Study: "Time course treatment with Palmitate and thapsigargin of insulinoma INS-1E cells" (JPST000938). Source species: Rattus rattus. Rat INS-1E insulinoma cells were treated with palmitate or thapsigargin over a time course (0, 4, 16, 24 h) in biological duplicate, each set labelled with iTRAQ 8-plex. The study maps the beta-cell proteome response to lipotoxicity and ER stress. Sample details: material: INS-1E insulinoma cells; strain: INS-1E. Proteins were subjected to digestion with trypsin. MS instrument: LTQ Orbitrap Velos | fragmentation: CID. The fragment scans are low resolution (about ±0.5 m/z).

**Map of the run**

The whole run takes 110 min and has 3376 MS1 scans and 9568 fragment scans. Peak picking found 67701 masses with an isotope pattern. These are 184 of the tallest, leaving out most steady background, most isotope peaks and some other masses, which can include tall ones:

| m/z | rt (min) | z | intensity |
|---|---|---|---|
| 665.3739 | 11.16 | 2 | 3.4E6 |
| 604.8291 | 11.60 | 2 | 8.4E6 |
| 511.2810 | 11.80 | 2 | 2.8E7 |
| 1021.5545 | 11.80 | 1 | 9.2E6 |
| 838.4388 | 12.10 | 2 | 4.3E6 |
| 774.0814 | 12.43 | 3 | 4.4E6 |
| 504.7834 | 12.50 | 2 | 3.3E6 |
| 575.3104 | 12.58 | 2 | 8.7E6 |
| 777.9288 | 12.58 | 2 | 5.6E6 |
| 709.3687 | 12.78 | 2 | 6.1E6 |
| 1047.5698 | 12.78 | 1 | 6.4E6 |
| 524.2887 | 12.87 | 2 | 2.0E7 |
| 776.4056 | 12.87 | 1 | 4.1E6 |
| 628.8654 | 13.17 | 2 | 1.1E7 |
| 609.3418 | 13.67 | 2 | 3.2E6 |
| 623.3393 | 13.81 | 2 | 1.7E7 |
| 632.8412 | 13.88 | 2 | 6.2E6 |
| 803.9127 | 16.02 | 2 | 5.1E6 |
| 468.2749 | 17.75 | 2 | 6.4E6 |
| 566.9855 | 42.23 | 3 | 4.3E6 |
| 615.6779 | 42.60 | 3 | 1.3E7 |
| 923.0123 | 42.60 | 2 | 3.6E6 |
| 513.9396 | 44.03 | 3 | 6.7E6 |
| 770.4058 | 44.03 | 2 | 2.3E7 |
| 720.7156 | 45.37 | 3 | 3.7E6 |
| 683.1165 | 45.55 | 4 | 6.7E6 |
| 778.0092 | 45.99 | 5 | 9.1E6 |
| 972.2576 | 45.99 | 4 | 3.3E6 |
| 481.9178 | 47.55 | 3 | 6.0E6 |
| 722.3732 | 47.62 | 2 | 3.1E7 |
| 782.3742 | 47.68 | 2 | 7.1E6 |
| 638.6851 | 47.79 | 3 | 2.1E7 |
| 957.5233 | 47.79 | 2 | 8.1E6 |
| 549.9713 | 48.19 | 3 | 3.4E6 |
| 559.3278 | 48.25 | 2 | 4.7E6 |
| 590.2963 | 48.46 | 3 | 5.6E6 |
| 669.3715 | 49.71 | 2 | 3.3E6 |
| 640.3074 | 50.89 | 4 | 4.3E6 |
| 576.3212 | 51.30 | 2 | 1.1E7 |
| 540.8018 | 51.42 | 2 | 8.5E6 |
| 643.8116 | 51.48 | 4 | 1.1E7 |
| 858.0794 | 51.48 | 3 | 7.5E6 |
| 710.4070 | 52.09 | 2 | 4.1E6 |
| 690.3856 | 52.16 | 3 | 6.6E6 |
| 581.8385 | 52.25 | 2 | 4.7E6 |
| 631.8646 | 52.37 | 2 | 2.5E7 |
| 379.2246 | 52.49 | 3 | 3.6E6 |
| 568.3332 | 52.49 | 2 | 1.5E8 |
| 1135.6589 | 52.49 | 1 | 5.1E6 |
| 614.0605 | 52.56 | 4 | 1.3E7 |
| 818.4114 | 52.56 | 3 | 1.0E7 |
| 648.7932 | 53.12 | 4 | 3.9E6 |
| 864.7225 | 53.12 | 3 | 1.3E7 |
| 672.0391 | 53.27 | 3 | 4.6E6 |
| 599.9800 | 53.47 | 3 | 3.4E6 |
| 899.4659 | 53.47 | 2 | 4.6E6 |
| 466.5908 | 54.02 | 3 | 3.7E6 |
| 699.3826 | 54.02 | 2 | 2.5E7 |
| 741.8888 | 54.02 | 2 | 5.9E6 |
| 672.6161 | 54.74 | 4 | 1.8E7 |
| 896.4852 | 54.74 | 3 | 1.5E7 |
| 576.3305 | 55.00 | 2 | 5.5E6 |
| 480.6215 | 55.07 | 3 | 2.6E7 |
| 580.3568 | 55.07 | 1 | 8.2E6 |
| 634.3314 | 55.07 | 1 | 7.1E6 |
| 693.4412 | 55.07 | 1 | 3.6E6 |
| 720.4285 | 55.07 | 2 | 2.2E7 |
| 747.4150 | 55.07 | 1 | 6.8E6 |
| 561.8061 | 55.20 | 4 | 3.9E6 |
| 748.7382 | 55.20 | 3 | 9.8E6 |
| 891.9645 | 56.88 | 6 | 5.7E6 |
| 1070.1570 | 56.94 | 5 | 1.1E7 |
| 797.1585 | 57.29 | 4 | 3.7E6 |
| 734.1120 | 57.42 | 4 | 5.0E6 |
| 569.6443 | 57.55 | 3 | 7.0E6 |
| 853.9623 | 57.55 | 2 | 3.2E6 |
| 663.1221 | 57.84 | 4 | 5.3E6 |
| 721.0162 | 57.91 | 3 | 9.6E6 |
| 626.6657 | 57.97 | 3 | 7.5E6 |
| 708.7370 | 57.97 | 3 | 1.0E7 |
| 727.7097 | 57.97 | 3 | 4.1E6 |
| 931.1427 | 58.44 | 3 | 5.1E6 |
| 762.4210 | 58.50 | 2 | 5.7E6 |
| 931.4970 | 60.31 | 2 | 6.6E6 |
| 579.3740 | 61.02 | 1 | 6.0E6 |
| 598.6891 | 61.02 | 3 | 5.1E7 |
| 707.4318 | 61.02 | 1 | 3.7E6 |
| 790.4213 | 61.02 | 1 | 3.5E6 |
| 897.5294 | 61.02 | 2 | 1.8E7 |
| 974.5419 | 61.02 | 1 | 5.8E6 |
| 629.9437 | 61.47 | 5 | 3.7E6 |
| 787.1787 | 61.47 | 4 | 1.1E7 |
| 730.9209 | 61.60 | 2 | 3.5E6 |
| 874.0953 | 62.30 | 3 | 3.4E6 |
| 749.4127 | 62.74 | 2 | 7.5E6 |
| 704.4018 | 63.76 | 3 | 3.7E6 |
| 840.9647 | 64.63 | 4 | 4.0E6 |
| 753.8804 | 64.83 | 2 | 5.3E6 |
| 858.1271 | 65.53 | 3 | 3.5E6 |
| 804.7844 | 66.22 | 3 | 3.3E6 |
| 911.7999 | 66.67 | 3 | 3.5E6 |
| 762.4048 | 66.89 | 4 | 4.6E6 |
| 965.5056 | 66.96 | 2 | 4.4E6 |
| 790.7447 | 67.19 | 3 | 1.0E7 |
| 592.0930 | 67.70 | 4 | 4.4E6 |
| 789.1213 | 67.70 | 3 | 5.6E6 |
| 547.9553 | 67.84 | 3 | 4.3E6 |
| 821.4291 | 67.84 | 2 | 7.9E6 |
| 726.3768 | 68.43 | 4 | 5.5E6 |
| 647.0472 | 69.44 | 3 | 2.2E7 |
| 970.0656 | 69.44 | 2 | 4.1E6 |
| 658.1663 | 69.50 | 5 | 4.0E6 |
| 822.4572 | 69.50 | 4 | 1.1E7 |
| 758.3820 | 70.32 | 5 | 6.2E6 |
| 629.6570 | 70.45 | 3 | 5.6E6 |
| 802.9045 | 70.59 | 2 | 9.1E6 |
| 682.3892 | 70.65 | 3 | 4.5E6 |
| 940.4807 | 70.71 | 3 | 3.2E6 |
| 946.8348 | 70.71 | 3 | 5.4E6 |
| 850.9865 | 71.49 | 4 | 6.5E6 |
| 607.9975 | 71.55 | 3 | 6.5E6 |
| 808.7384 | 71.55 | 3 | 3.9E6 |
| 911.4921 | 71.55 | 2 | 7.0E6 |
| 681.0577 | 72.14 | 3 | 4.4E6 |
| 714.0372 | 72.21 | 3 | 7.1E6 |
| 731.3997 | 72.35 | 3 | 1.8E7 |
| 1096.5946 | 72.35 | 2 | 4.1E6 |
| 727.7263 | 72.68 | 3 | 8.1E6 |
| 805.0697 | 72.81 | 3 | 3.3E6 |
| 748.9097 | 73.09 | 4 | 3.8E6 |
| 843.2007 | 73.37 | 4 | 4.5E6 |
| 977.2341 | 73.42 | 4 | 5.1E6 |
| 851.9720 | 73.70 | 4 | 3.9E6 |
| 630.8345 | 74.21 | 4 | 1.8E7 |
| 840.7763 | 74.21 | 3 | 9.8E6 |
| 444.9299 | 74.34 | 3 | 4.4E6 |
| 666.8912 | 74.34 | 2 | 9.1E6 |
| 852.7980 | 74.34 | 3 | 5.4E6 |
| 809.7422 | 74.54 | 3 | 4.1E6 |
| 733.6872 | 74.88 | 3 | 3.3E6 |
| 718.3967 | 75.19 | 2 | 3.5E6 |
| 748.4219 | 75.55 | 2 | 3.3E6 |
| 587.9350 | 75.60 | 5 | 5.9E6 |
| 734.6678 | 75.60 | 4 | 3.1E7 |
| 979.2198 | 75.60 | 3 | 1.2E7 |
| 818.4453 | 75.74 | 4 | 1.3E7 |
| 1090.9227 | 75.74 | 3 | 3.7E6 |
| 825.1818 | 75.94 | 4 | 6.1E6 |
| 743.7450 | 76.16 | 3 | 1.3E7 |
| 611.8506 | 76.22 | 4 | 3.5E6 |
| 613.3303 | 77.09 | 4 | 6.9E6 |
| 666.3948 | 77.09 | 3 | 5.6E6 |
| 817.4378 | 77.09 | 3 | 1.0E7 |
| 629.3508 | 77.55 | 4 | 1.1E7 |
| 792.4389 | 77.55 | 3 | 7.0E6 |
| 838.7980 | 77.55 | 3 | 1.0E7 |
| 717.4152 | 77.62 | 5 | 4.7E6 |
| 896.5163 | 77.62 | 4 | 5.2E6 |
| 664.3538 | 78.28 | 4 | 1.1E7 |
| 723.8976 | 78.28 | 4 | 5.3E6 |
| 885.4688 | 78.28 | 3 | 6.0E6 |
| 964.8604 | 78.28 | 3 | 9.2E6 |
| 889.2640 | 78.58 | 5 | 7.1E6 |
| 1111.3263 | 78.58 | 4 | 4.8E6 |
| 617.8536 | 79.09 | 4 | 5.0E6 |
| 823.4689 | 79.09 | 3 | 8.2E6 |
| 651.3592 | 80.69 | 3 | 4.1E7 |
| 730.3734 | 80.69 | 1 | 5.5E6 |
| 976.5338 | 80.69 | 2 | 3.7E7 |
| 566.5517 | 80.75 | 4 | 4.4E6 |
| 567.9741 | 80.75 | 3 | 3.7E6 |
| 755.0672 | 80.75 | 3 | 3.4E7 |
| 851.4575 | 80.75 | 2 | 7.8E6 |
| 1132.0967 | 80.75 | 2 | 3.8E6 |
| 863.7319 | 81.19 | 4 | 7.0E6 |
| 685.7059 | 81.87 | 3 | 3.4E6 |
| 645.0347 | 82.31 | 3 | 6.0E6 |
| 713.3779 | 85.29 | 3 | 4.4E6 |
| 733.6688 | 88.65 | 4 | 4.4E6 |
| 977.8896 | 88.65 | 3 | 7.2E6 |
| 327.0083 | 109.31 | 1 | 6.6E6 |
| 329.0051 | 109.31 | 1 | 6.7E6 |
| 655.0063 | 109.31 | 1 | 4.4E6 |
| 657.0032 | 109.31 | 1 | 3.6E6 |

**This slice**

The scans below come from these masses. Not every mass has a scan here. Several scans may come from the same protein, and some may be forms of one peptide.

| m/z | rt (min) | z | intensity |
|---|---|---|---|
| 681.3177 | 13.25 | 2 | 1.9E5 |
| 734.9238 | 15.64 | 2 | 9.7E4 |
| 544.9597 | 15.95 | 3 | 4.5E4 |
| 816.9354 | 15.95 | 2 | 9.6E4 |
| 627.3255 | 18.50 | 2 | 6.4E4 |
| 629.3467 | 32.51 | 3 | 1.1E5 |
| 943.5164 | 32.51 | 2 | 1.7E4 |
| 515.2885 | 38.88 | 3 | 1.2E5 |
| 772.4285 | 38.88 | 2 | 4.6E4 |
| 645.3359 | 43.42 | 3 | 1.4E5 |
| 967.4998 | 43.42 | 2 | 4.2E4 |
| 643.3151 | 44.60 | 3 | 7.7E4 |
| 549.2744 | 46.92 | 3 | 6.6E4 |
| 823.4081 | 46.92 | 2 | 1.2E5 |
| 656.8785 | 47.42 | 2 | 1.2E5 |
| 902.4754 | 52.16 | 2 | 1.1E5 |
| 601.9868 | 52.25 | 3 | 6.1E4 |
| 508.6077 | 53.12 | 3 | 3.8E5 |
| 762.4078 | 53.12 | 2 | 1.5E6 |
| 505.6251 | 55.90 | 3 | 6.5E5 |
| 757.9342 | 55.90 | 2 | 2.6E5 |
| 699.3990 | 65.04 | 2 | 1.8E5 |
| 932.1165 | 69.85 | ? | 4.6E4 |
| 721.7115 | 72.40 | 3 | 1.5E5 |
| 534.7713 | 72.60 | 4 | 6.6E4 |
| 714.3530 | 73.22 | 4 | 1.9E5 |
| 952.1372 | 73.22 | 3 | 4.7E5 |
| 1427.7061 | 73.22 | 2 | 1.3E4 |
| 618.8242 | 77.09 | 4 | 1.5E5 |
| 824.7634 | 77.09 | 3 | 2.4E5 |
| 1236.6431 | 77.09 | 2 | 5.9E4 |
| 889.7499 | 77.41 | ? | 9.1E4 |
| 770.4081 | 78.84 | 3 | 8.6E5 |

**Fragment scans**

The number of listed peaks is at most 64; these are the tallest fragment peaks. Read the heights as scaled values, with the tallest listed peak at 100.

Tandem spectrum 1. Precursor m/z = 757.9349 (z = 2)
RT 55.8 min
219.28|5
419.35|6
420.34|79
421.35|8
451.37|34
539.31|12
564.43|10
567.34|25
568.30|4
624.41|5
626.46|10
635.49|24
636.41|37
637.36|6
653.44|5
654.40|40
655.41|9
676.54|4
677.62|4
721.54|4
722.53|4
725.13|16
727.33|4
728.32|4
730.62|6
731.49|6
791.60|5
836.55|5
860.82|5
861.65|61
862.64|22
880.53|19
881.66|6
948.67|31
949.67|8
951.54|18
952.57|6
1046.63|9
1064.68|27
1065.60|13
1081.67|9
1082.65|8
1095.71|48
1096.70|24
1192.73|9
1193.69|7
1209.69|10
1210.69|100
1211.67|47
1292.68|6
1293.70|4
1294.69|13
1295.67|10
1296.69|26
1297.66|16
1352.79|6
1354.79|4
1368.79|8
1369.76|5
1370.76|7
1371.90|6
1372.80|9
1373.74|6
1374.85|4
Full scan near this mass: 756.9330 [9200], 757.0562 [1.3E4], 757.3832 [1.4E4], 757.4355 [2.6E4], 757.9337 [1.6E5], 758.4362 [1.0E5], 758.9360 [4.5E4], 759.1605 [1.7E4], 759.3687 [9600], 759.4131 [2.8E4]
Peptide: (itraq8)-DFSPEALK(itraq8) [almost certain, 99%]
Matched peaks:
451.37	y1
564.43	y2
635.49	y3
861.65	y5
948.67	y6
1095.71	y7
420.34	b1
567.34	b2
654.40	b3
880.53	b5
951.54	b6
1064.68	b7
636.41	b3-18
1046.63	b7-18
539.31	a2
626.46	a3
421.35	b1 M+1
568.30	b2 M+1
655.41	b3 M+1
862.64	y5 M+1
881.66	b5 M+1
949.67	y6 M+1
952.57	b6 M+1
1065.60	b7 M+1
1096.70	y7 M+1

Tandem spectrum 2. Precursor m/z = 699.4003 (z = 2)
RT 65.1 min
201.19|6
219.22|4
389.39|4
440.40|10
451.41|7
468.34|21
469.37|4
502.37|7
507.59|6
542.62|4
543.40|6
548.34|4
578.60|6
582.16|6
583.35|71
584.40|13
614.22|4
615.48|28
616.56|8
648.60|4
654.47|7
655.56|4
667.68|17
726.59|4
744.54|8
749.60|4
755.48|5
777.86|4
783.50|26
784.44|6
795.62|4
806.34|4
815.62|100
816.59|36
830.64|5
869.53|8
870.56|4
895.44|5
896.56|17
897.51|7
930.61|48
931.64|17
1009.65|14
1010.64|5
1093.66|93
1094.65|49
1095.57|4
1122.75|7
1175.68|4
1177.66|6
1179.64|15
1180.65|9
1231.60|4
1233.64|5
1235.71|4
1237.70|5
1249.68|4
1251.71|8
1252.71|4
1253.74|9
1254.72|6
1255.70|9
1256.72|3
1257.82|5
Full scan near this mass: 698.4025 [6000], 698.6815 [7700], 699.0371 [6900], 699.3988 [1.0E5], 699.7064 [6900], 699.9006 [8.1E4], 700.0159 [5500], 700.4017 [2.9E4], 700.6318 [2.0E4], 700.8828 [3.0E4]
Peptide: (itraq8)-YDAEILLTR [almost certain, 99%]
Matched peaks:
389.39	y3
502.37	y4
615.48	y5
744.54	y6
815.62	y7
930.61	y8
468.34	b1
583.35	b2
654.47	b3
783.50	b4
896.56	b5
1009.65	b6
1122.75	b7
726.59	y6-18
440.40	a1
755.48	a4
469.37	b1 M+1
584.40	b2 M+1
616.56	y5 M+1
784.44	b4 M+1
816.59	y7 M+1
897.51	b5 M+1
931.64	y8 M+1
1010.64	b6 M+1

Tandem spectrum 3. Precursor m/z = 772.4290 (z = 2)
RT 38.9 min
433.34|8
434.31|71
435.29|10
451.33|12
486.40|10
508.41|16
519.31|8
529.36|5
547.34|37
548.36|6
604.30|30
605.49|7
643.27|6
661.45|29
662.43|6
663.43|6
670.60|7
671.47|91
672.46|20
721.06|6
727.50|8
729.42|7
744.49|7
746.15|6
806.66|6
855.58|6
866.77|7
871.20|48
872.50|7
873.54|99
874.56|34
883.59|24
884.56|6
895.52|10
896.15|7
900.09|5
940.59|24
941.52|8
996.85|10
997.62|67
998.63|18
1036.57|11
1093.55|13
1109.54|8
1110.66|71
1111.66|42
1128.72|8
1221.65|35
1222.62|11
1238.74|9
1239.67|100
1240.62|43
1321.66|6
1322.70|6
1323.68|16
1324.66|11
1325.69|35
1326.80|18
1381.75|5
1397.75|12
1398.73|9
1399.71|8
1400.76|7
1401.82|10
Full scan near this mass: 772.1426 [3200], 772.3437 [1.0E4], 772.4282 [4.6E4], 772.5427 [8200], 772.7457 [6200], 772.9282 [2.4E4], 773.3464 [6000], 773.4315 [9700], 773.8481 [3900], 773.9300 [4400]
Peptide: (itraq8)-ELGGPDYGK(itraq8) [almost certain, 99%]
Matched peaks:
451.33	y1
508.41	y2
671.47	y3
883.59	y5
940.59	y6
997.62	y7
1110.66	y8
434.31	b1
547.34	b2
604.30	b3
661.45	b4
873.54	b6
1036.57	b7
1093.55	b8
433.34	y1-18
529.36	b2-18
855.58	b6-18
519.31	a2
435.29	b1 M+1
548.36	b2 M+1
605.49	b3 M+1
662.43	b4 M+1
672.46	y3 M+1
874.56	b6 M+1
884.56	y5 M+1
941.52	y6 M+1
998.63	y7 M+1
1111.66	y8 M+1

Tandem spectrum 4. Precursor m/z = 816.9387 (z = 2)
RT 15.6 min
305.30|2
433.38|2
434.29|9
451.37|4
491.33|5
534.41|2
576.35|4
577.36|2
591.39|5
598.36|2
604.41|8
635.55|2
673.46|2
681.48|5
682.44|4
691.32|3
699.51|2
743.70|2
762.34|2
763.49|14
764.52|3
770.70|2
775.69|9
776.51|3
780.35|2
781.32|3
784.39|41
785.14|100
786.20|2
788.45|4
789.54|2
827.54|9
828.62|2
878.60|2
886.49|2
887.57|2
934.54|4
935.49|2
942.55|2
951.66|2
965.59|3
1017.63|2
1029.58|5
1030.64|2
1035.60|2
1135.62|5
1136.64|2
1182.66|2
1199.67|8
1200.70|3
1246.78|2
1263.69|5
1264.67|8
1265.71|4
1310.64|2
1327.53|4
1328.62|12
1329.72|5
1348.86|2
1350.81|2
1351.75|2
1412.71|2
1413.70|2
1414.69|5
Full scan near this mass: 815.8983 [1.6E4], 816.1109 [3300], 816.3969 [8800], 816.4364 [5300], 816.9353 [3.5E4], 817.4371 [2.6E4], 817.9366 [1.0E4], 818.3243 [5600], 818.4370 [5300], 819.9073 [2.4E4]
Peptide: (itraq8)-EGISDGATM(ox)K(itraq8) [almost certain, 99%]
Matched peaks:
451.37	y1
598.36	y2
699.51	y3
827.54	y5
1029.58	y7
1199.67	y9
434.29	b1
491.33	b2
604.41	b3
691.32	b4
934.54	b7
1035.60	b8
681.48	y3-18
591.39	y9-18^2
788.45	b5-18
1017.63	b8-18
576.35	a3
789.54	b5-18 M+1
828.62	y5 M+1
935.49	b7 M+1
1030.64	y7 M+1
1200.70	y9 M+1

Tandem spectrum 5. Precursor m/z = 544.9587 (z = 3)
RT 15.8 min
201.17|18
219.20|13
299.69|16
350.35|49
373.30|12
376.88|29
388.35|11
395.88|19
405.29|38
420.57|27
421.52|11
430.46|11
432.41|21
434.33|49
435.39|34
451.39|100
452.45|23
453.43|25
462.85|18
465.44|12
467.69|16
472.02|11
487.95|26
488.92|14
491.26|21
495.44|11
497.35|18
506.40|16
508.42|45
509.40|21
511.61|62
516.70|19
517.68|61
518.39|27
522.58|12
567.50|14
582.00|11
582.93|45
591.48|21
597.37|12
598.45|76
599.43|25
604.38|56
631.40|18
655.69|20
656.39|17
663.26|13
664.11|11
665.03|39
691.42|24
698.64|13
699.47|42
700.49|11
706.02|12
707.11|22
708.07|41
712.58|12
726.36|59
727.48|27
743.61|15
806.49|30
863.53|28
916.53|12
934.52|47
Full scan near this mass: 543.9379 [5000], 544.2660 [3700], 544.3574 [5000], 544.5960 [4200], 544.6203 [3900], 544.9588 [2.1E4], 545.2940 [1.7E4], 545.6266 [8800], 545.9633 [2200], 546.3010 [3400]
The same neutral mass as scan 4, in a different charge state and at about the same time. Recurring here: scan 4's b1, b2, b3, b4, b7, y1, y2 and y3.
Peptide: (itraq8)-EGISDGATM(ox)K(itraq8) [almost certain, 99%]
Matched peaks:
451.39	y1
598.45	y2
699.47	y3
350.35	y3^2
472.02	y6^2
434.33	b1
491.26	b2
604.38	b3
691.42	b4
806.49	b5
863.53	b6
432.41	b6^2
934.52	b7
518.39	b8^2
916.53	b7-18
582.93	b9-18^2
452.45	y1 M+1
599.43	y2 M+1
700.49	y3 M+1

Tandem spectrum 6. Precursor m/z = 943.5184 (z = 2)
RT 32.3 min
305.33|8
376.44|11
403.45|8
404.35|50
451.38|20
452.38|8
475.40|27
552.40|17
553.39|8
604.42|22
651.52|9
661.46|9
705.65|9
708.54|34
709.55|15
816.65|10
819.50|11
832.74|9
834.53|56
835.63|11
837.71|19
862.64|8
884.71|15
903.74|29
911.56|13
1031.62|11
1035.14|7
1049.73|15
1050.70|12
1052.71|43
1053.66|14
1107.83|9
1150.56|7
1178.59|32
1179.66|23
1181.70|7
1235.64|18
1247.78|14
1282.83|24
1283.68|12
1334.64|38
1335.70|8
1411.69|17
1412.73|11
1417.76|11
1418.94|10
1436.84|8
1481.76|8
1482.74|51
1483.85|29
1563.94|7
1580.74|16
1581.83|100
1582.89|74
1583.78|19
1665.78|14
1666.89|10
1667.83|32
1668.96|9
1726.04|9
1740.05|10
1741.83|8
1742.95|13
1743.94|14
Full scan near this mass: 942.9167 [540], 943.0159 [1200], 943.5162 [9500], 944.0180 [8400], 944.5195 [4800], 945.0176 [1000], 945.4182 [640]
Peptide: (itraq8)-VAETESQEGVTK(itraq8) [almost certain, 99%]
Matched peaks:
451.38	y1
552.40	y2
651.52	y3
708.54	y4
1052.71	y7
1181.70	y8
1282.83	y9
1411.69	y10
1482.74	y11
404.35	b1
475.40	b2
604.42	b3
834.53	b5
1049.73	b7
1178.59	b8
1235.64	b9
1334.64	b10
819.50	y5-18
1031.62	b7-18
1417.76	b11-18
376.44	a1
1150.56	a8
452.38	y1 M+1
553.39	y2 M+1
709.55	y4 M+1
835.63	b5 M+1
1050.70	b7 M+1
1053.66	y7 M+1
1179.66	b8 M+1
1283.68	y9 M+1
1335.70	b10 M+1
1412.73	y10 M+1
1418.94	b11-18 M+1
1483.85	y11 M+1

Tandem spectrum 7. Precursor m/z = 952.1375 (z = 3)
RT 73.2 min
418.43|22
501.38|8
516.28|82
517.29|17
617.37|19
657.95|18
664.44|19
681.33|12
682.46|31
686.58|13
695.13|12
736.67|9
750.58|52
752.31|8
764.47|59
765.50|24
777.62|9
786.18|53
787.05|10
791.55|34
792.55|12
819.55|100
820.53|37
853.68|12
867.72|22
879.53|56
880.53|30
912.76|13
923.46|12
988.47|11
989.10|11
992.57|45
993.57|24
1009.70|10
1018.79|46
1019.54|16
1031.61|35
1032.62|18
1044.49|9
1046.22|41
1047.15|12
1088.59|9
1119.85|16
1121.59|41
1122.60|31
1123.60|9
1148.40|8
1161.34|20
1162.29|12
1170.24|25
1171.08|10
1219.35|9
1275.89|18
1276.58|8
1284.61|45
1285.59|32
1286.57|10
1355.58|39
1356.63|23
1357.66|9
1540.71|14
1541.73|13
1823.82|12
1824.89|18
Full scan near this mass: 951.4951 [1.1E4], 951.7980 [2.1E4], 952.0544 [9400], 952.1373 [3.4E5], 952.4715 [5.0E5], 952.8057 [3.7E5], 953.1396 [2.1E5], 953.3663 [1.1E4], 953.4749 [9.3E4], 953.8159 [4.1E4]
Peptide: (itraq8)-ITYHPDGPEGQAYEIDFTPPFR [almost certain, 99%]
Matched peaks:
516.28	y4
617.37	y5
764.47	y6
879.53	y7
992.57	y8
1121.59	y9
1284.61	y10
1355.58	y11
1540.71	y13
1823.82	y16
912.76	y16^2
1018.79	y18^2
1219.35	y21^2
418.43	b1
682.46	b3
819.55	b4
1031.61	b6
1088.59	b7
657.95	b9^2
686.58	b10^2
750.58	b11^2
786.18	b12^2
867.72	b13^2
988.47	b15^2
1046.22	b16^2
1119.85	b17^2
1170.24	b18^2
1009.70	y18-18^2
501.38	b2-18
664.44	b3-18
1161.34	b18-18^2
791.55	a4
517.29	y4 M+1
765.50	y6 M+1
820.53	b4 M+1
880.53	y7 M+1
993.57	y8 M+1
1032.62	b6 M+1
1122.60	y9 M+1
1285.59	y10 M+1
1356.63	y11 M+1
1541.73	y13 M+1

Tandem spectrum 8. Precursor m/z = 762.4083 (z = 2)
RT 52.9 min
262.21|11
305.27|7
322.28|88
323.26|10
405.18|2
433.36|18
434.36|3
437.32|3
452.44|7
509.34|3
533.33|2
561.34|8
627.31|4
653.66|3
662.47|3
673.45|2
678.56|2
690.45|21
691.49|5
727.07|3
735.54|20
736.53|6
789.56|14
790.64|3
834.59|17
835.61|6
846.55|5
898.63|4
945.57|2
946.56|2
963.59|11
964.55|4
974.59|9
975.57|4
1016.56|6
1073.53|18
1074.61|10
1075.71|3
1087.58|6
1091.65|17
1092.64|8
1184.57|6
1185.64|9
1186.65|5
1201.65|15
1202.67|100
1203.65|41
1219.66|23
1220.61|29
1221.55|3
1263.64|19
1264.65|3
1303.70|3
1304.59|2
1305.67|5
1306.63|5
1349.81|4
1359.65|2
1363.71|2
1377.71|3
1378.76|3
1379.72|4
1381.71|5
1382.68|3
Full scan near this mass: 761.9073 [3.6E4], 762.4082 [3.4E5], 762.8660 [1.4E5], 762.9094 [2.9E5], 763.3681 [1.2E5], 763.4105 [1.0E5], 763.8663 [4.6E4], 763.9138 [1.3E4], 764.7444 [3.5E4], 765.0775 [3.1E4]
Peptide: (itraq8)-QQEVGQLDFR [almost certain, 99%]
Matched peaks:
322.28	y2
437.32	y3
678.56	y5
735.54	y6
834.59	y7
963.59	y8
1091.65	y9
433.36	b1
561.34	b2
690.45	b3
789.56	b4
846.55	b5
974.59	b6
1087.58	b7
1202.67	b8
1349.81	b9
305.27	y2-17
945.57	y8-18
1073.53	y9-18
673.45	b3-17
1185.64	b8-17
662.47	a3
434.36	b1 M+1
691.49	b3 M+1
736.53	y6 M+1
790.64	b4 M+1
835.61	y7 M+1
964.55	y8 M+1
975.57	b6 M+1
1092.64	y9 M+1
1186.65	b8-17 M+1
1203.65	b8 M+1

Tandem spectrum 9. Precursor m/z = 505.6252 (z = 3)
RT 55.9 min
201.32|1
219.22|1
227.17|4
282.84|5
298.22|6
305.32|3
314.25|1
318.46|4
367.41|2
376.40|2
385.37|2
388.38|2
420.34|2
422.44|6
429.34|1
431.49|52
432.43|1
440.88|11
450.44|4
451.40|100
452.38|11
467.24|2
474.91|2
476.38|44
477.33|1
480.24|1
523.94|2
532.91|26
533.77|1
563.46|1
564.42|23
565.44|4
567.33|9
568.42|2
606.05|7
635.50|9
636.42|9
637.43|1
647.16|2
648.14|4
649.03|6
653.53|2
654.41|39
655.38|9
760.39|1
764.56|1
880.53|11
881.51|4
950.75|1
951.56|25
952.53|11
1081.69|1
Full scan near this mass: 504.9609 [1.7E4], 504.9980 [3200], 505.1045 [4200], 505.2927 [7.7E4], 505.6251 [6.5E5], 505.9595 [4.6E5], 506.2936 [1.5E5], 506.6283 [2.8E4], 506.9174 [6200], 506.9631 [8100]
Same neutral mass as scan 1, at another charge and at about the same time. The peaks in common include scan 1's b1, b2, b3, b5, b6, y1, y2 and y3.
Peptide: (itraq8)-DFSPEALK(itraq8) [almost certain, 99%]
Matched peaks:
451.40	y1
564.42	y2
282.84	y2^2
635.50	y3
318.46	y3^2
764.56	y4
431.49	y5^2
474.91	y6^2
420.34	b1
567.33	b2
654.41	b3
880.53	b5
440.88	b5^2
951.56	b6
476.38	b6^2
532.91	b7^2
422.44	y5-18^2
367.41	b4-18^2
467.24	b6-18^2
452.38	y1 M+1
565.44	y2 M+1
568.42	b2 M+1
655.38	b3 M+1
881.51	b5 M+1
952.53	b6 M+1

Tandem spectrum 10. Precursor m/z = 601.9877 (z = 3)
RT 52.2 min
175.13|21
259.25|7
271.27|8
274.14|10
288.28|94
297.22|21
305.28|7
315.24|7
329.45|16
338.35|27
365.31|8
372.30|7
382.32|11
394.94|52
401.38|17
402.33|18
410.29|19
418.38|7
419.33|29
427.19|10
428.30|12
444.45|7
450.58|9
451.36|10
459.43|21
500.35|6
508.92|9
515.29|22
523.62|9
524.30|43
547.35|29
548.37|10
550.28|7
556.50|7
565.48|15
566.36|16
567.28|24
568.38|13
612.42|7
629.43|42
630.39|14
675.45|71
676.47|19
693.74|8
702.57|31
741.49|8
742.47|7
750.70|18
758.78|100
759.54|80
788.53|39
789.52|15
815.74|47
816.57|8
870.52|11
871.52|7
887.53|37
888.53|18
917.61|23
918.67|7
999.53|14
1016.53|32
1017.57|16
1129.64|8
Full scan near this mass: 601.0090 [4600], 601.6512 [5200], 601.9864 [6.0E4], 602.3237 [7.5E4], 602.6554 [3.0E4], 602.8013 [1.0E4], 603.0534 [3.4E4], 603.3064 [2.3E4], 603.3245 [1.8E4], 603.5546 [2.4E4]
Peptide: (itraq8)-NQQLEEENNLLR [almost certain, 99%]
Matched peaks:
175.13	y1
288.28	y2
401.38	y3
629.43	y5
315.24	y5^2
887.53	y7
444.45	y7^2
1016.53	y8
508.92	y8^2
1129.64	y9
565.48	y9^2
419.33	b1
547.35	b2
675.45	b3
788.53	b4
394.94	b4^2
917.61	b5
459.43	b5^2
702.57	b9^2
758.78	b10^2
815.74	b11^2
271.27	y2-17
612.42	y5-17
741.49	y6-17
870.52	y7-17
999.53	y8-17
556.50	y9-18^2
548.37	b2 M+1
630.39	y5 M+1
676.47	b3 M+1
789.52	b4 M+1
871.52	y7-17 M+1
888.53	y7 M+1
918.67	b5 M+1
1017.57	y8 M+1

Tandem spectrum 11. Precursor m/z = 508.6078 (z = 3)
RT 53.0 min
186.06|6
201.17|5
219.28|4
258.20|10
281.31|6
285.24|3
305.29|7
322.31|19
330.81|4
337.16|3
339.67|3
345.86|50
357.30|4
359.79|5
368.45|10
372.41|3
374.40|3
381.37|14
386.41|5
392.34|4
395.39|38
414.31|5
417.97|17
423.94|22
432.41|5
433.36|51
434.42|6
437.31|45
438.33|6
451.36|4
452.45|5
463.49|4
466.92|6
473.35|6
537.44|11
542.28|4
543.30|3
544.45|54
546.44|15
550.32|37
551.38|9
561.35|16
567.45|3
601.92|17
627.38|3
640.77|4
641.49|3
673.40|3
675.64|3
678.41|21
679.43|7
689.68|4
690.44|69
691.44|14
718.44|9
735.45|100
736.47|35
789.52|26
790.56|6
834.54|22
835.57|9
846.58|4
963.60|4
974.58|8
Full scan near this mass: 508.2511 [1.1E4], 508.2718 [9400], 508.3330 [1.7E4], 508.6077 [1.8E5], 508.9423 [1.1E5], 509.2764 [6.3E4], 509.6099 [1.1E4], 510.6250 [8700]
Same neutral mass as scan 8, at another charge and at about the same time. Recurring here: that scan's b5, b6, y2, y3, y5, y6, y7 and y8.
Peptide: (itraq8)-QQEVGQLDFR [almost certain, 99%]
Matched peaks:
322.31	y2
437.31	y3
219.28	y3^2
550.32	y4
678.41	y5
339.67	y5^2
735.45	y6
368.45	y6^2
834.54	y7
417.97	y7^2
963.60	y8
546.44	y9^2
433.36	b1
561.35	b2
690.44	b3
345.86	b3^2
789.52	b4
395.39	b4^2
846.58	b5
423.94	b5^2
974.58	b6
544.45	b7^2
601.92	b8^2
718.44	y6-17
537.44	y9-18^2
673.40	b3-17
434.42	b1 M+1
438.33	y3 M+1
551.38	y4 M+1
679.43	y5 M+1
691.44	b3 M+1
736.47	y6 M+1
790.56	b4 M+1
835.57	y7 M+1

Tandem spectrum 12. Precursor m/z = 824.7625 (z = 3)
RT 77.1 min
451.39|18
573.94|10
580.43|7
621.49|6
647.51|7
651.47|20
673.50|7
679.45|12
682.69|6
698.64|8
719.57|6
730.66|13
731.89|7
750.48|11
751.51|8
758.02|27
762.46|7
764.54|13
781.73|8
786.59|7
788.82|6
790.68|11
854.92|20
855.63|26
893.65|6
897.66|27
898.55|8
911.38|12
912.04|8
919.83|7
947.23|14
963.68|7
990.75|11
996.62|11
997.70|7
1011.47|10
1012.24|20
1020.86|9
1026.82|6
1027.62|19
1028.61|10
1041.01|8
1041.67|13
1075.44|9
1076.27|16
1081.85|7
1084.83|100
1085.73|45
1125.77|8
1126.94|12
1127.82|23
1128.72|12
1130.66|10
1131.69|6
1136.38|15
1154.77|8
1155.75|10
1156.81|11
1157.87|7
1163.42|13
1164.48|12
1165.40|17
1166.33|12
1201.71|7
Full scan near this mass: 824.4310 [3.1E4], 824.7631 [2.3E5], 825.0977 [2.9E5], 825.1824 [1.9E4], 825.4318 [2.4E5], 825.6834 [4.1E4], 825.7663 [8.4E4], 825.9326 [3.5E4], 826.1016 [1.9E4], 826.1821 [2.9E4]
Peptide: (itraq8)-STGEAFVQFASQEIAEK(itraq8) plus a sodium ion in place of a proton (+21.982 Da), site not determined [highly likely, 90%]
Matched peaks:
451.39	y1
580.43	y2
651.47	y3
764.54	y4
1130.66	y7
1201.71	y8
990.75	y15^2
1041.01	y16^2
679.45	b4
750.48	b5
996.62	b7
854.92	b13^2
947.23	b15^2
1011.47	b16^2
897.66	y13^2 or b6
997.70	b7 M+1
1131.69	y7 M+1

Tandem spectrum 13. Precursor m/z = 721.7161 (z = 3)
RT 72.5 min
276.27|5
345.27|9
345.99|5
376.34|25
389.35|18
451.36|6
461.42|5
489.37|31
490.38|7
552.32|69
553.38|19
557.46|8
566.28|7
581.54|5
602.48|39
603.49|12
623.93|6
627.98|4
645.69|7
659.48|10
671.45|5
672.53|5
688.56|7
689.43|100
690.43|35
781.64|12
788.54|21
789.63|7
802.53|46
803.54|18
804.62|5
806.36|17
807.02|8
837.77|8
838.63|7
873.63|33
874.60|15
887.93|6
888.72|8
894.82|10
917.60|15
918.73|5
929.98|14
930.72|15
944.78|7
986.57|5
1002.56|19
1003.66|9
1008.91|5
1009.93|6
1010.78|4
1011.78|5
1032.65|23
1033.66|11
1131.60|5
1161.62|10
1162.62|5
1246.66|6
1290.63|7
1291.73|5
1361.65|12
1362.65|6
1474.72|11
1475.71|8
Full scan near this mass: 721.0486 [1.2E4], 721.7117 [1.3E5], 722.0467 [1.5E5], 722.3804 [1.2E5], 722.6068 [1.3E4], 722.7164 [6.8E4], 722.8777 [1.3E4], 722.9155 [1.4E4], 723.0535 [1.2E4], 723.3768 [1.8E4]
Peptide: (itraq8)-ALLGEEDEEALHYLTR [highly likely, 90%]
Matched peaks:
276.27	y2
389.35	y3
552.32	y4
689.43	y5
345.27	y5^2
802.53	y6
873.63	y7
1002.56	y8
1131.60	y9
566.28	y9^2
1246.66	y10
623.93	y10^2
688.56	y11^2
781.64	y13^2
894.82	y15^2
376.34	b1
489.37	b2
602.48	b3
659.48	b4
788.54	b5
917.60	b6
1032.65	b7
1161.62	b8
581.54	b8^2
1290.63	b9
1361.65	b10
1474.72	b11
806.36	b12^2
887.93	b13^2
944.78	b14^2
671.45	y5-18
557.46	y9-18^2
461.42	a2
490.38	b2 M+1
553.38	y4 M+1
603.49	b3 M+1
690.43	y5 M+1
789.63	b5 M+1
803.54	y6 M+1
874.60	y7 M+1
918.73	b6 M+1
1003.66	y8 M+1
1033.66	b7 M+1
1162.62	b8 M+1
1291.73	b9 M+1
1362.65	b10 M+1
1475.71	b11 M+1

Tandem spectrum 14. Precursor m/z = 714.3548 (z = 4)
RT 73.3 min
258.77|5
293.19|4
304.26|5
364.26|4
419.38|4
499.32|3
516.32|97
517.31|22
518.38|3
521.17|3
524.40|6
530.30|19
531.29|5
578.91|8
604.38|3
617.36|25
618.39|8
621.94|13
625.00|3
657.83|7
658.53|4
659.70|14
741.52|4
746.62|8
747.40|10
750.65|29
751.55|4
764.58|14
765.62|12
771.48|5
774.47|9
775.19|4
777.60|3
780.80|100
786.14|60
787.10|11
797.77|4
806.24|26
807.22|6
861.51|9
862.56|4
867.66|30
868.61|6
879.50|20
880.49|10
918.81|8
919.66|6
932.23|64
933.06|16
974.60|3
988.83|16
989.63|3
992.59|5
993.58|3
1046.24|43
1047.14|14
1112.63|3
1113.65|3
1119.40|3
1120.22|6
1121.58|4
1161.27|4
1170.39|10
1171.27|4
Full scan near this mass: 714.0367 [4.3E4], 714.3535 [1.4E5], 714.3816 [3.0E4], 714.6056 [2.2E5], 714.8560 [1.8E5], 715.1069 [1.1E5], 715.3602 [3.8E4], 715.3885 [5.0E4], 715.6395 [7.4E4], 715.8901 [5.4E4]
The same neutral mass as scan 7, in a different charge state and at about the same time. Shared peaks include scan 7's b16^2, b18^2, y4, y5, y6, y7, y8 and y9.
Peptide: (itraq8)-ITYHPDGPEGQAYEIDFTPPFR [highly likely, 90%]
Matched peaks:
419.38	y3
516.32	y4
258.77	y4^2
617.36	y5
764.58	y6
879.50	y7
992.59	y8
1121.58	y9
657.83	b9^2
750.65	b11^2
786.14	b12^2
867.66	b13^2
932.23	b14^2
988.83	b15^2
1046.24	b16^2
1170.39	b18^2
304.26	y2-18
499.32	y4-17
747.40	y6-17
861.51	y7-18
974.60	y8-18
517.31	y4 M+1
618.39	y5 M+1
862.56	y7-18 M+1
880.49	y7 M+1
993.58	y8 M+1

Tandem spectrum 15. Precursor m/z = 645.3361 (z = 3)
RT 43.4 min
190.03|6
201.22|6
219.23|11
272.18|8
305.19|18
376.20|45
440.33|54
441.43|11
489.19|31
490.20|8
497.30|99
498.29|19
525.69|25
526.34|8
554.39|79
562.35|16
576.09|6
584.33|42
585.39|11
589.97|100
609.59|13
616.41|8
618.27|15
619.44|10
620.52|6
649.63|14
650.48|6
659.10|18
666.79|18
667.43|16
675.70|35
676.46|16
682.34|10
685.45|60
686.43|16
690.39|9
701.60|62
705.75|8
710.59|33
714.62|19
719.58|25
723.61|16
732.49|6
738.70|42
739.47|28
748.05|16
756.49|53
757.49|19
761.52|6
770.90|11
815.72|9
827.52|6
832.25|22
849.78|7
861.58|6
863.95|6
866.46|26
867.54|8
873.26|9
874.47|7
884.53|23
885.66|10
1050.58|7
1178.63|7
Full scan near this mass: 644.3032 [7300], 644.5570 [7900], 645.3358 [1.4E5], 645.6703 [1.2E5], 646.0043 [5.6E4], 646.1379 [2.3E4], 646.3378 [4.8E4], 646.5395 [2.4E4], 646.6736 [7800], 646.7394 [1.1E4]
Peptide: (ac)-M(ox)DALEK(itraq8)GAATSGPAPR [almost certain, 99%]
Matched peaks:
272.18	y2
440.33	y4
497.30	y5
584.33	y6
685.45	y7
756.49	y8
827.52	y9
884.53	y10
659.10	y11^2
723.61	y12^2
815.72	y14^2
873.26	y15^2
190.03	b1
305.19	b2
376.20	b3
489.19	b4
618.27	b5
1050.58	b6
554.39	b7^2
1178.63	b8
589.97	b8^2
675.70	b10^2
719.58	b11^2
748.05	b12^2
832.25	b14^2
714.62	y12-18^2
863.95	y15-18^2
616.41	b9-18^2
710.59	b11-18^2
441.43	y4 M+1
490.20	b4 M+1
498.29	y5 M+1
585.39	y6 M+1
686.43	y7 M+1
757.49	y8 M+1
885.66	y10 M+1

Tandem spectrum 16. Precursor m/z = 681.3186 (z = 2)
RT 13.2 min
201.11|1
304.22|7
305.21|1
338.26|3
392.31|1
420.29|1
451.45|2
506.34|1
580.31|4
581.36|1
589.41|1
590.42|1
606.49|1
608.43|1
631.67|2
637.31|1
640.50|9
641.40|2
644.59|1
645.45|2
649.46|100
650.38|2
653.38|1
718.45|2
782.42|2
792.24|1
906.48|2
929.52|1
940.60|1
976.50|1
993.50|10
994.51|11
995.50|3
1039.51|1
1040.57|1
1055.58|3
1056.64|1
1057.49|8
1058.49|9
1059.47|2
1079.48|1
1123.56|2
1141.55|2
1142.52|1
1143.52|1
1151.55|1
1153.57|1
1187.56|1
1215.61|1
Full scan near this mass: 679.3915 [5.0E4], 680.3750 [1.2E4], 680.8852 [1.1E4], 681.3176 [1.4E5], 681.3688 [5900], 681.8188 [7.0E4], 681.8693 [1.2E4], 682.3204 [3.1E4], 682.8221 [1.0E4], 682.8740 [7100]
Peptide: (itraq8)-SNM(ox)EFEER [highly likely, 90%]
Matched peaks:
304.22	y2
580.31	y4
1058.49	b6
581.36	y4 M+1
1059.47	b6 M+1

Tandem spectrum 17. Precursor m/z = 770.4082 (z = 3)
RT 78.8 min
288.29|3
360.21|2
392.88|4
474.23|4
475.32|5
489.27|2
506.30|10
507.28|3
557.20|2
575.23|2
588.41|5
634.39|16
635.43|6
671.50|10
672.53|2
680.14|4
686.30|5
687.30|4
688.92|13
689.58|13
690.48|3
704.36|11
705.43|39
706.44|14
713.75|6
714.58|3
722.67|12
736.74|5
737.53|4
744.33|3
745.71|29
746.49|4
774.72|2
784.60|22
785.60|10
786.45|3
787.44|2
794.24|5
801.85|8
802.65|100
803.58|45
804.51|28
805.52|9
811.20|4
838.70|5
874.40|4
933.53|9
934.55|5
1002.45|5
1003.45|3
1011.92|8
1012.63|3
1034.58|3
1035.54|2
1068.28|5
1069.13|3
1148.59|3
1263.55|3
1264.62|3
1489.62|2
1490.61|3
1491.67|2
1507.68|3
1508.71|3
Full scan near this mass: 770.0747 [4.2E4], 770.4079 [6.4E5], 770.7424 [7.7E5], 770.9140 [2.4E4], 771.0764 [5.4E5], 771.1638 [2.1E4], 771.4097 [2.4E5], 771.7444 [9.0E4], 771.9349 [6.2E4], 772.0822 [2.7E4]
Peptide: (itraq8)-GLLTIPM(ox)DNTEVAQW(diox)LR [more likely than not, 70%]; or (itraq8)-GLLTIP(ox)MDNTEVAQW(diox)LR [less likely, 20%]
Too few site-determining ions to place the modification firmly.
Matched peaks, assuming the first:
288.29	y2
506.30	y3
634.39	y4
705.43	y5
804.51	y6
933.53	y7
1034.58	y8
1148.59	y9
1263.55	y10
1507.68	y12
475.32	b2
588.41	b3
689.58	b4
802.65	b5
688.92	b10^2
838.70	b13^2
1011.92	b15^2
1068.28	b16^2
489.27	y3-17
671.50	b4-18
784.60	b5-18
745.71	y12-18^2 or y12-17^2
507.28	y3 M+1
635.43	y4 M+1
672.53	b4-18 M+1
690.48	b4 M+1
706.44	y5 M+1
785.60	b5-18 M+1
803.58	b5 M+1
805.52	y6 M+1
934.55	y7 M+1
1035.54	y8 M+1
1264.62	y10 M+1
1508.71	y12 M+1

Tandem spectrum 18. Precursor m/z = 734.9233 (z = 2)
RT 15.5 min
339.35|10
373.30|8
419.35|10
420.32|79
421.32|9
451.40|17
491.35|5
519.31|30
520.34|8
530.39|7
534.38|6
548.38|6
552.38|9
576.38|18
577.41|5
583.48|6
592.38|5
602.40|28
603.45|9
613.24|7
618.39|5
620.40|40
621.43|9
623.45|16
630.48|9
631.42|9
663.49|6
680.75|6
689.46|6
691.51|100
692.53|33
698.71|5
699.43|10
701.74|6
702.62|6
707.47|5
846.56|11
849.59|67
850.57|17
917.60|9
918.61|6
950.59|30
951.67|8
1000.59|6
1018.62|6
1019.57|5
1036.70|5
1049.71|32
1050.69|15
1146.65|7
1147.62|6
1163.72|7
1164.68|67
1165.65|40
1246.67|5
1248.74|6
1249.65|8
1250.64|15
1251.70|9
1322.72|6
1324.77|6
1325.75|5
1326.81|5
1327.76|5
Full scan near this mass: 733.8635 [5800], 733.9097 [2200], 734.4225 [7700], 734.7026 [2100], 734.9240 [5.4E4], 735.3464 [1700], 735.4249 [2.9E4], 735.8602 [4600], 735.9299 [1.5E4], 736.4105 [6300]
Peptide: (itraq8)-DVTPEATK(itraq8) [almost certain, 99%]
Matched peaks:
451.40	y1
552.38	y2
623.45	y3
849.59	y5
950.59	y6
1049.71	y7
420.32	b1
519.31	b2
620.40	b3
846.56	b5
917.60	b6
1018.62	b7
534.38	y2-18
602.40	b3-18
699.43	b4-18
1000.59	b7-18
491.35	a2
592.38	a3
689.46	a4
421.32	b1 M+1
520.34	b2 M+1
603.45	b3-18 M+1
621.43	b3 M+1
850.57	y5 M+1
918.61	b6 M+1
951.67	y6 M+1
1050.69	y7 M+1

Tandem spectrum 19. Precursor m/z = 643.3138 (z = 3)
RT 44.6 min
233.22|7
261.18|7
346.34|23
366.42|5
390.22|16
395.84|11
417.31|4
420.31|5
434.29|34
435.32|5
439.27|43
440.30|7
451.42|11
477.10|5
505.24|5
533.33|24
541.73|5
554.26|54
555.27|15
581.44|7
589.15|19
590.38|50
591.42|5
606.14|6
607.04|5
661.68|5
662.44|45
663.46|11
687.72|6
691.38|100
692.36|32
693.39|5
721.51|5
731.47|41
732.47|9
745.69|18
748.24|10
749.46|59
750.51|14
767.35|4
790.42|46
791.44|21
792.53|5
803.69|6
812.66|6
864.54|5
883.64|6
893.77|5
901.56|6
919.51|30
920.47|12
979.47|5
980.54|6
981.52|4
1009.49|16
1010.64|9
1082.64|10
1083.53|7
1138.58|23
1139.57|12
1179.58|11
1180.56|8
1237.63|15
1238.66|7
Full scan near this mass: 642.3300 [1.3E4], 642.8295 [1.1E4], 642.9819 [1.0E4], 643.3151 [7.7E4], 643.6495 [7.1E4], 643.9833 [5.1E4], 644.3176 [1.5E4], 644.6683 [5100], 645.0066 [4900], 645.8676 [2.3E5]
Peptide: (itraq8)-EVESPYEVHDYTR [almost certain, 99%]
Matched peaks:
439.27	y3
554.26	y4
691.38	y5
346.34	y5^2
790.42	y6
395.84	y6^2
919.51	y7
1082.64	y8
541.73	y8^2
1179.58	y9
590.38	y9^2
748.24	y12^2
434.29	b1
533.33	b2
662.44	b3
749.46	b4
1009.49	b6
1138.58	b7
1237.63	b8
745.69	b10^2
451.42	y7-18^2
581.44	y9-18^2
731.47	b4-18
435.32	b1 M+1
440.30	y3 M+1
555.27	y4 M+1
663.46	b3 M+1
692.36	y5 M+1
732.47	b4-18 M+1
750.51	b4 M+1
791.44	y6 M+1
920.47	y7 M+1
1010.64	b6 M+1
1083.53	y8 M+1
1139.57	b7 M+1
1180.56	y9 M+1
1238.66	b8 M+1

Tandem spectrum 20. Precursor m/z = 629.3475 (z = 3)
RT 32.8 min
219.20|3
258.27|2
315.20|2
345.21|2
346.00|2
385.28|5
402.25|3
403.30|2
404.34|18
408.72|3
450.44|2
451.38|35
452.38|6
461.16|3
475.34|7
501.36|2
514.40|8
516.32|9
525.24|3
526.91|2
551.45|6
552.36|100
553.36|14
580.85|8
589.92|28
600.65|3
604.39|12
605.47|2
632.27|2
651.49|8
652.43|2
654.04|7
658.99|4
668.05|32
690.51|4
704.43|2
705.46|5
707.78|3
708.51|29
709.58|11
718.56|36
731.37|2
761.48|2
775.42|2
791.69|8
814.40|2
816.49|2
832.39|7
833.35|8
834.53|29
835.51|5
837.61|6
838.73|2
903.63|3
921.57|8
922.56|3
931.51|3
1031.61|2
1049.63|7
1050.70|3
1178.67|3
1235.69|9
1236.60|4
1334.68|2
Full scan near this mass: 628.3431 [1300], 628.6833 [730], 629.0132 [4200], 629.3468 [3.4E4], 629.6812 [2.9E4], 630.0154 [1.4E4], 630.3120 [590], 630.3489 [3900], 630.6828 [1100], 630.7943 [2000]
The same neutral mass as scan 6, at another charge. Shared peaks include that scan's b7, b8, b9, b10, y1, y2, y3 and y4.
Peptide: (itraq8)-VAETESQEGVTK(itraq8) [almost certain, 99%]
Matched peaks:
451.38	y1
552.36	y2
651.49	y3
708.51	y4
837.61	y5
404.34	b1
475.34	b2
604.39	b3
705.46	b4
834.53	b5
921.57	b6
1049.63	b7
525.24	b7^2
1178.67	b8
589.92	b8^2
1235.69	b9
1334.68	b10
668.05	b10^2
718.56	b11^2
690.51	y4-18
816.49	b5-18
1031.61	b7-18
516.32	b7-18^2
580.85	b8-18^2
658.99	b10-18^2
553.36	y2 M+1
605.47	b3 M+1
652.43	y3 M+1
709.58	y4 M+1
835.51	b5 M+1
838.73	y5 M+1
922.56	b6 M+1
1050.70	b7 M+1
1236.60	b9 M+1

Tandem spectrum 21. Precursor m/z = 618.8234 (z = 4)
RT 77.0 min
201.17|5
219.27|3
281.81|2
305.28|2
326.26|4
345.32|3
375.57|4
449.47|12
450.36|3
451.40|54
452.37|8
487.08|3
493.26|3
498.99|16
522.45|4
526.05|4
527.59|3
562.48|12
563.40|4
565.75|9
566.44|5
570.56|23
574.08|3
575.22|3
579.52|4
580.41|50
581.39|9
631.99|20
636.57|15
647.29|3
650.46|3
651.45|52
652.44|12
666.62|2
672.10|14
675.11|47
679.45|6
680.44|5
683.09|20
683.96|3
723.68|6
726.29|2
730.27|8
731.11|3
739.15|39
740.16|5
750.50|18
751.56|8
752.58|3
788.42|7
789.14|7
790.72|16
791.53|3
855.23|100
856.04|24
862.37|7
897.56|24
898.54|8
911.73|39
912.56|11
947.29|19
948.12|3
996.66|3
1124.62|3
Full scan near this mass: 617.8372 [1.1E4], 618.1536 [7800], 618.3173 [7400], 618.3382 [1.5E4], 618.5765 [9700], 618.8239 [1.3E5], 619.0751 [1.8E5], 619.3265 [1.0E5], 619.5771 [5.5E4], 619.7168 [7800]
Same neutral mass as scan 12, at another charge and at about the same time. The peaks in common include that scan's b4, b5, b7, b13^2, b15^2, y1, y2 and y3.
Peptide: (itraq8)-STGEAFVQFASQEIAEK(itraq8) plus a sodium ion in place of a proton (+21.982 Da), site not determined [highly likely, 90%]
Matched peaks:
451.40	y1
580.41	y2
651.45	y3
326.26	y3^2
675.11	y9^2
739.15	y10^2
788.42	y11^2
493.26	b2
679.45	b4
750.50	b5
996.66	b7
498.99	b7^2
1124.62	b8
636.57	b9^2
672.10	b10^2
855.23	b13^2
911.73	b14^2
947.29	b15^2
562.48	y2-18
449.47	b6^2 or y5-18^2
897.56	b6 or y13^2
452.37	y1 M+1
581.39	y2 M+1
652.44	y3 M+1
751.56	b5 M+1

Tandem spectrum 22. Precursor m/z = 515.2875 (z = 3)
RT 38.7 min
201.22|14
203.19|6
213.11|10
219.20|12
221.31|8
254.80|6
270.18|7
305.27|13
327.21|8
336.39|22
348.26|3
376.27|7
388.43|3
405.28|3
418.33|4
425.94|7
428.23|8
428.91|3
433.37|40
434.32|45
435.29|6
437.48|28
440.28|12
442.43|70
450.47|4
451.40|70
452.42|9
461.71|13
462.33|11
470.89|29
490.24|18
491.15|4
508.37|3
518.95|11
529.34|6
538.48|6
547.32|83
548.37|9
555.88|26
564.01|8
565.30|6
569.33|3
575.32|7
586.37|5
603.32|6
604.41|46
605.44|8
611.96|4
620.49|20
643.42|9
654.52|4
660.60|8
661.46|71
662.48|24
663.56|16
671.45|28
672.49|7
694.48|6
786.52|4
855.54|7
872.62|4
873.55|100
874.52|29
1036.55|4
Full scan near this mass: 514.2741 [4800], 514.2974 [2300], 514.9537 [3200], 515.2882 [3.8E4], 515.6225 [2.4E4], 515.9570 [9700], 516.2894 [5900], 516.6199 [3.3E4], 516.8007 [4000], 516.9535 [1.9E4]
The same neutral mass as scan 3, in a different charge state and at about the same time. Recurring here: that scan's b1, b3, b4, b6, b7, y1, y2 and y3.
Peptide: (itraq8)-ELGGPDYGK(itraq8) [almost certain, 99%]
Matched peaks:
451.40	y1
508.37	y2
254.80	y2^2
671.45	y3
336.39	y3^2
786.52	y4
442.43	y5^2
470.89	y6^2
555.88	y8^2
434.32	b1
604.41	b3
661.46	b4
873.55	b6
437.48	b6^2
1036.55	b7
518.95	b7^2
433.37	y1-18
654.52	y3-17
529.34	b2-18
586.37	b3-18
643.42	b4-18
855.54	b6-18
428.23	b6-18^2
547.32	b8^2 or b2
435.29	b1 M+1
452.42	y1 M+1
605.44	b3 M+1
662.48	b4 M+1
672.49	y3 M+1
874.52	b6 M+1

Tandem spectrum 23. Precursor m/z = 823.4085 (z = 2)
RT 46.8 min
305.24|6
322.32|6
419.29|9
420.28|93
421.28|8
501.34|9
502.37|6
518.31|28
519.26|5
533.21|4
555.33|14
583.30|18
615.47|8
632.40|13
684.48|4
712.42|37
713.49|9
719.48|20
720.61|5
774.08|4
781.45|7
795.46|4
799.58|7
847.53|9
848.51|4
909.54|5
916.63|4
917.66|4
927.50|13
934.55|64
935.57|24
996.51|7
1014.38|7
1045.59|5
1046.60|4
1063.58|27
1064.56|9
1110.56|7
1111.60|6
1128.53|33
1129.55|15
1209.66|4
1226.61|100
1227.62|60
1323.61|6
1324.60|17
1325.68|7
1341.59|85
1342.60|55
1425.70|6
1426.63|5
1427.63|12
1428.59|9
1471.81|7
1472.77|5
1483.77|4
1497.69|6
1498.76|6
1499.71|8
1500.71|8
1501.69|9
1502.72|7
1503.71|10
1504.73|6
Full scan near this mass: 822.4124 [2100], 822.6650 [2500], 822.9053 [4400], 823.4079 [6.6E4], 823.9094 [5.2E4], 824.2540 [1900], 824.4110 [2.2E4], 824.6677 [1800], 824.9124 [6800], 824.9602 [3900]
Peptide: (itraq8)-DYESQSNPVFR [almost certain, 99%]
Matched peaks:
322.32	y2
421.28	y3
518.31	y4
632.40	y5
719.48	y6
847.53	y7
934.55	y8
1063.58	y9
1226.61	y10
420.28	b1
583.30	b2
712.42	b3
927.50	b5
1014.38	b6
1128.53	b7
1324.60	b9
1471.81	b10
305.24	y2-17
501.34	y4-17
916.63	y8-18
1045.59	y9-18
1209.66	y10-17
781.45	b4-18
909.54	b5-18
996.51	b6-18
1110.56	b7-18
555.33	a2
684.48	a3
519.26	y4 M+1
713.49	b3 M+1
720.61	y6 M+1
848.51	y7 M+1
935.57	y8 M+1
1064.56	y9 M+1
1129.55	b7 M+1
1227.62	y10 M+1
1325.68	b9 M+1
1472.77	b10 M+1

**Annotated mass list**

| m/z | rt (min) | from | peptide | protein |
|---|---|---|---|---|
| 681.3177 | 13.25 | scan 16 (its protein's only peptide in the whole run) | (itraq8)-SNM(ox)EFEER | Hmg20a (rests on one peptide) |
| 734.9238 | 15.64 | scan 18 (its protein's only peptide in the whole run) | (itraq8)-DVTPEATK(itraq8) | Gphn (or a close relative) (rests on one peptide) |
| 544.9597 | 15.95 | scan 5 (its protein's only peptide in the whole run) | (itraq8)-EGISDGATM(ox)K(itraq8) | Akt2 (rests on one peptide) |
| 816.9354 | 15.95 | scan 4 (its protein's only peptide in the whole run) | (itraq8)-EGISDGATM(ox)K(itraq8) | Akt2 (rests on one peptide) |
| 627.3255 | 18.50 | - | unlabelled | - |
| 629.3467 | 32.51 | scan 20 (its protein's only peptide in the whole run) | (itraq8)-VAETESQEGVTK(itraq8) | Bod1l1 (rests on one peptide) |
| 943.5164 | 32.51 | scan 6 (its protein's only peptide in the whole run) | (itraq8)-VAETESQEGVTK(itraq8) | Bod1l1 (rests on one peptide) |
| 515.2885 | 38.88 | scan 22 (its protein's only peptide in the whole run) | (itraq8)-ELGGPDYGK(itraq8) | Isy1 (rests on one peptide) |
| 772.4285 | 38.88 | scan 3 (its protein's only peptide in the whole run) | (itraq8)-ELGGPDYGK(itraq8) | Isy1 (rests on one peptide) |
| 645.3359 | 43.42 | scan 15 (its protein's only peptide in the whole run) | (ac)-M(ox)DALEK(itraq8)GAATSGPAPR | Cmas (rests on one peptide) |
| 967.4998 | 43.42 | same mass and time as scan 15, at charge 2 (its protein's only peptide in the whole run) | (ac)-M(ox)DALEK(itraq8)GAATSGPAPR | Cmas (rests on one peptide) |
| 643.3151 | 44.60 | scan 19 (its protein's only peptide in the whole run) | (itraq8)-EVESPYEVHDYTR | Gigyf2 (rests on one peptide) |
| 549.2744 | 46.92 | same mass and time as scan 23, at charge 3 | (itraq8)-DYESQSNPVFR | Clcc1 |
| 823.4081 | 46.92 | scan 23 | (itraq8)-DYESQSNPVFR | Clcc1 |
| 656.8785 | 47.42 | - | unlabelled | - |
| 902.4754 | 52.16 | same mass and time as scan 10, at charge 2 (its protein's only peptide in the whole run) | (itraq8)-NQQLEEENNLLR | Cby1 (rests on one peptide) |
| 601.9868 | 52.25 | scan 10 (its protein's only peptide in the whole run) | (itraq8)-NQQLEEENNLLR | Cby1 (rests on one peptide) |
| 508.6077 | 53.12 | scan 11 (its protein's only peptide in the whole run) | (itraq8)-QQEVGQLDFR | Mylk (rests on one peptide) |
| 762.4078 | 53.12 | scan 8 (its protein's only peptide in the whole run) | (itraq8)-QQEVGQLDFR | Mylk (rests on one peptide) |
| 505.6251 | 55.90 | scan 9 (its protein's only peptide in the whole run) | (itraq8)-DFSPEALK(itraq8) | Eif3h (rests on one peptide) |
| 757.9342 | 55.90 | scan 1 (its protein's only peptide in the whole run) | (itraq8)-DFSPEALK(itraq8) | Eif3h (rests on one peptide) |
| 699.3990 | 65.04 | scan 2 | (itraq8)-YDAEILLTR | Clcc1 |
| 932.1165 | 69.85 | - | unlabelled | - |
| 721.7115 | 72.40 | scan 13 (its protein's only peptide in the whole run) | (itraq8)-ALLGEEDEEALHYLTR | Set (rests on one peptide) |
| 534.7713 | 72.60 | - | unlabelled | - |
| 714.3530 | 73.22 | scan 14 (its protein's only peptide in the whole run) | (itraq8)-ITYHPDGPEGQAYEIDFTPPFR | Kars1 (rests on one peptide) |
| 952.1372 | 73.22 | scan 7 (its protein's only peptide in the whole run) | (itraq8)-ITYHPDGPEGQAYEIDFTPPFR | Kars1 (rests on one peptide) |
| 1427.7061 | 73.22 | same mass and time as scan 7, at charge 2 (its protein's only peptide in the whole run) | (itraq8)-ITYHPDGPEGQAYEIDFTPPFR | Kars1 (rests on one peptide) |
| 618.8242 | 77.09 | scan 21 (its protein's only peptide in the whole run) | (itraq8)-STGEAFVQFASQEIAEK(itraq8) and a sodium ion in place of a proton (+21.982 Da), position not fixed by the fragments | Hnrnph1 (or a close relative) (rests on one peptide) |
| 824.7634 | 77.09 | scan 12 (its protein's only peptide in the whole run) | (itraq8)-STGEAFVQFASQEIAEK(itraq8) with a sodium ion in place of a proton (+21.982 Da); the site is not settled | Hnrnph1 (or a close relative) (rests on one peptide) |
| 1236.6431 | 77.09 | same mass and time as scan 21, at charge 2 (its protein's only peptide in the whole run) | (itraq8)-STGEAFVQFASQEIAEK(itraq8) + a sodium ion in place of a proton (+21.982 Da) (site open) | Hnrnph1 (or a close relative) (rests on one peptide) |
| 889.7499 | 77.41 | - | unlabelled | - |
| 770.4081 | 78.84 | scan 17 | (itraq8)-GLLTIPM(ox)DNTEVAQW(diox)LR (site uncertain) | Gbf1 |

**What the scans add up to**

- Scans 2 and 23: 2 peptides of Chloride channel CLIC-like protein 1 (Clcc1, Q9WU61, Rattus norvegicus). These scans cover residues 88-98 and 123-131 of its 541 residues.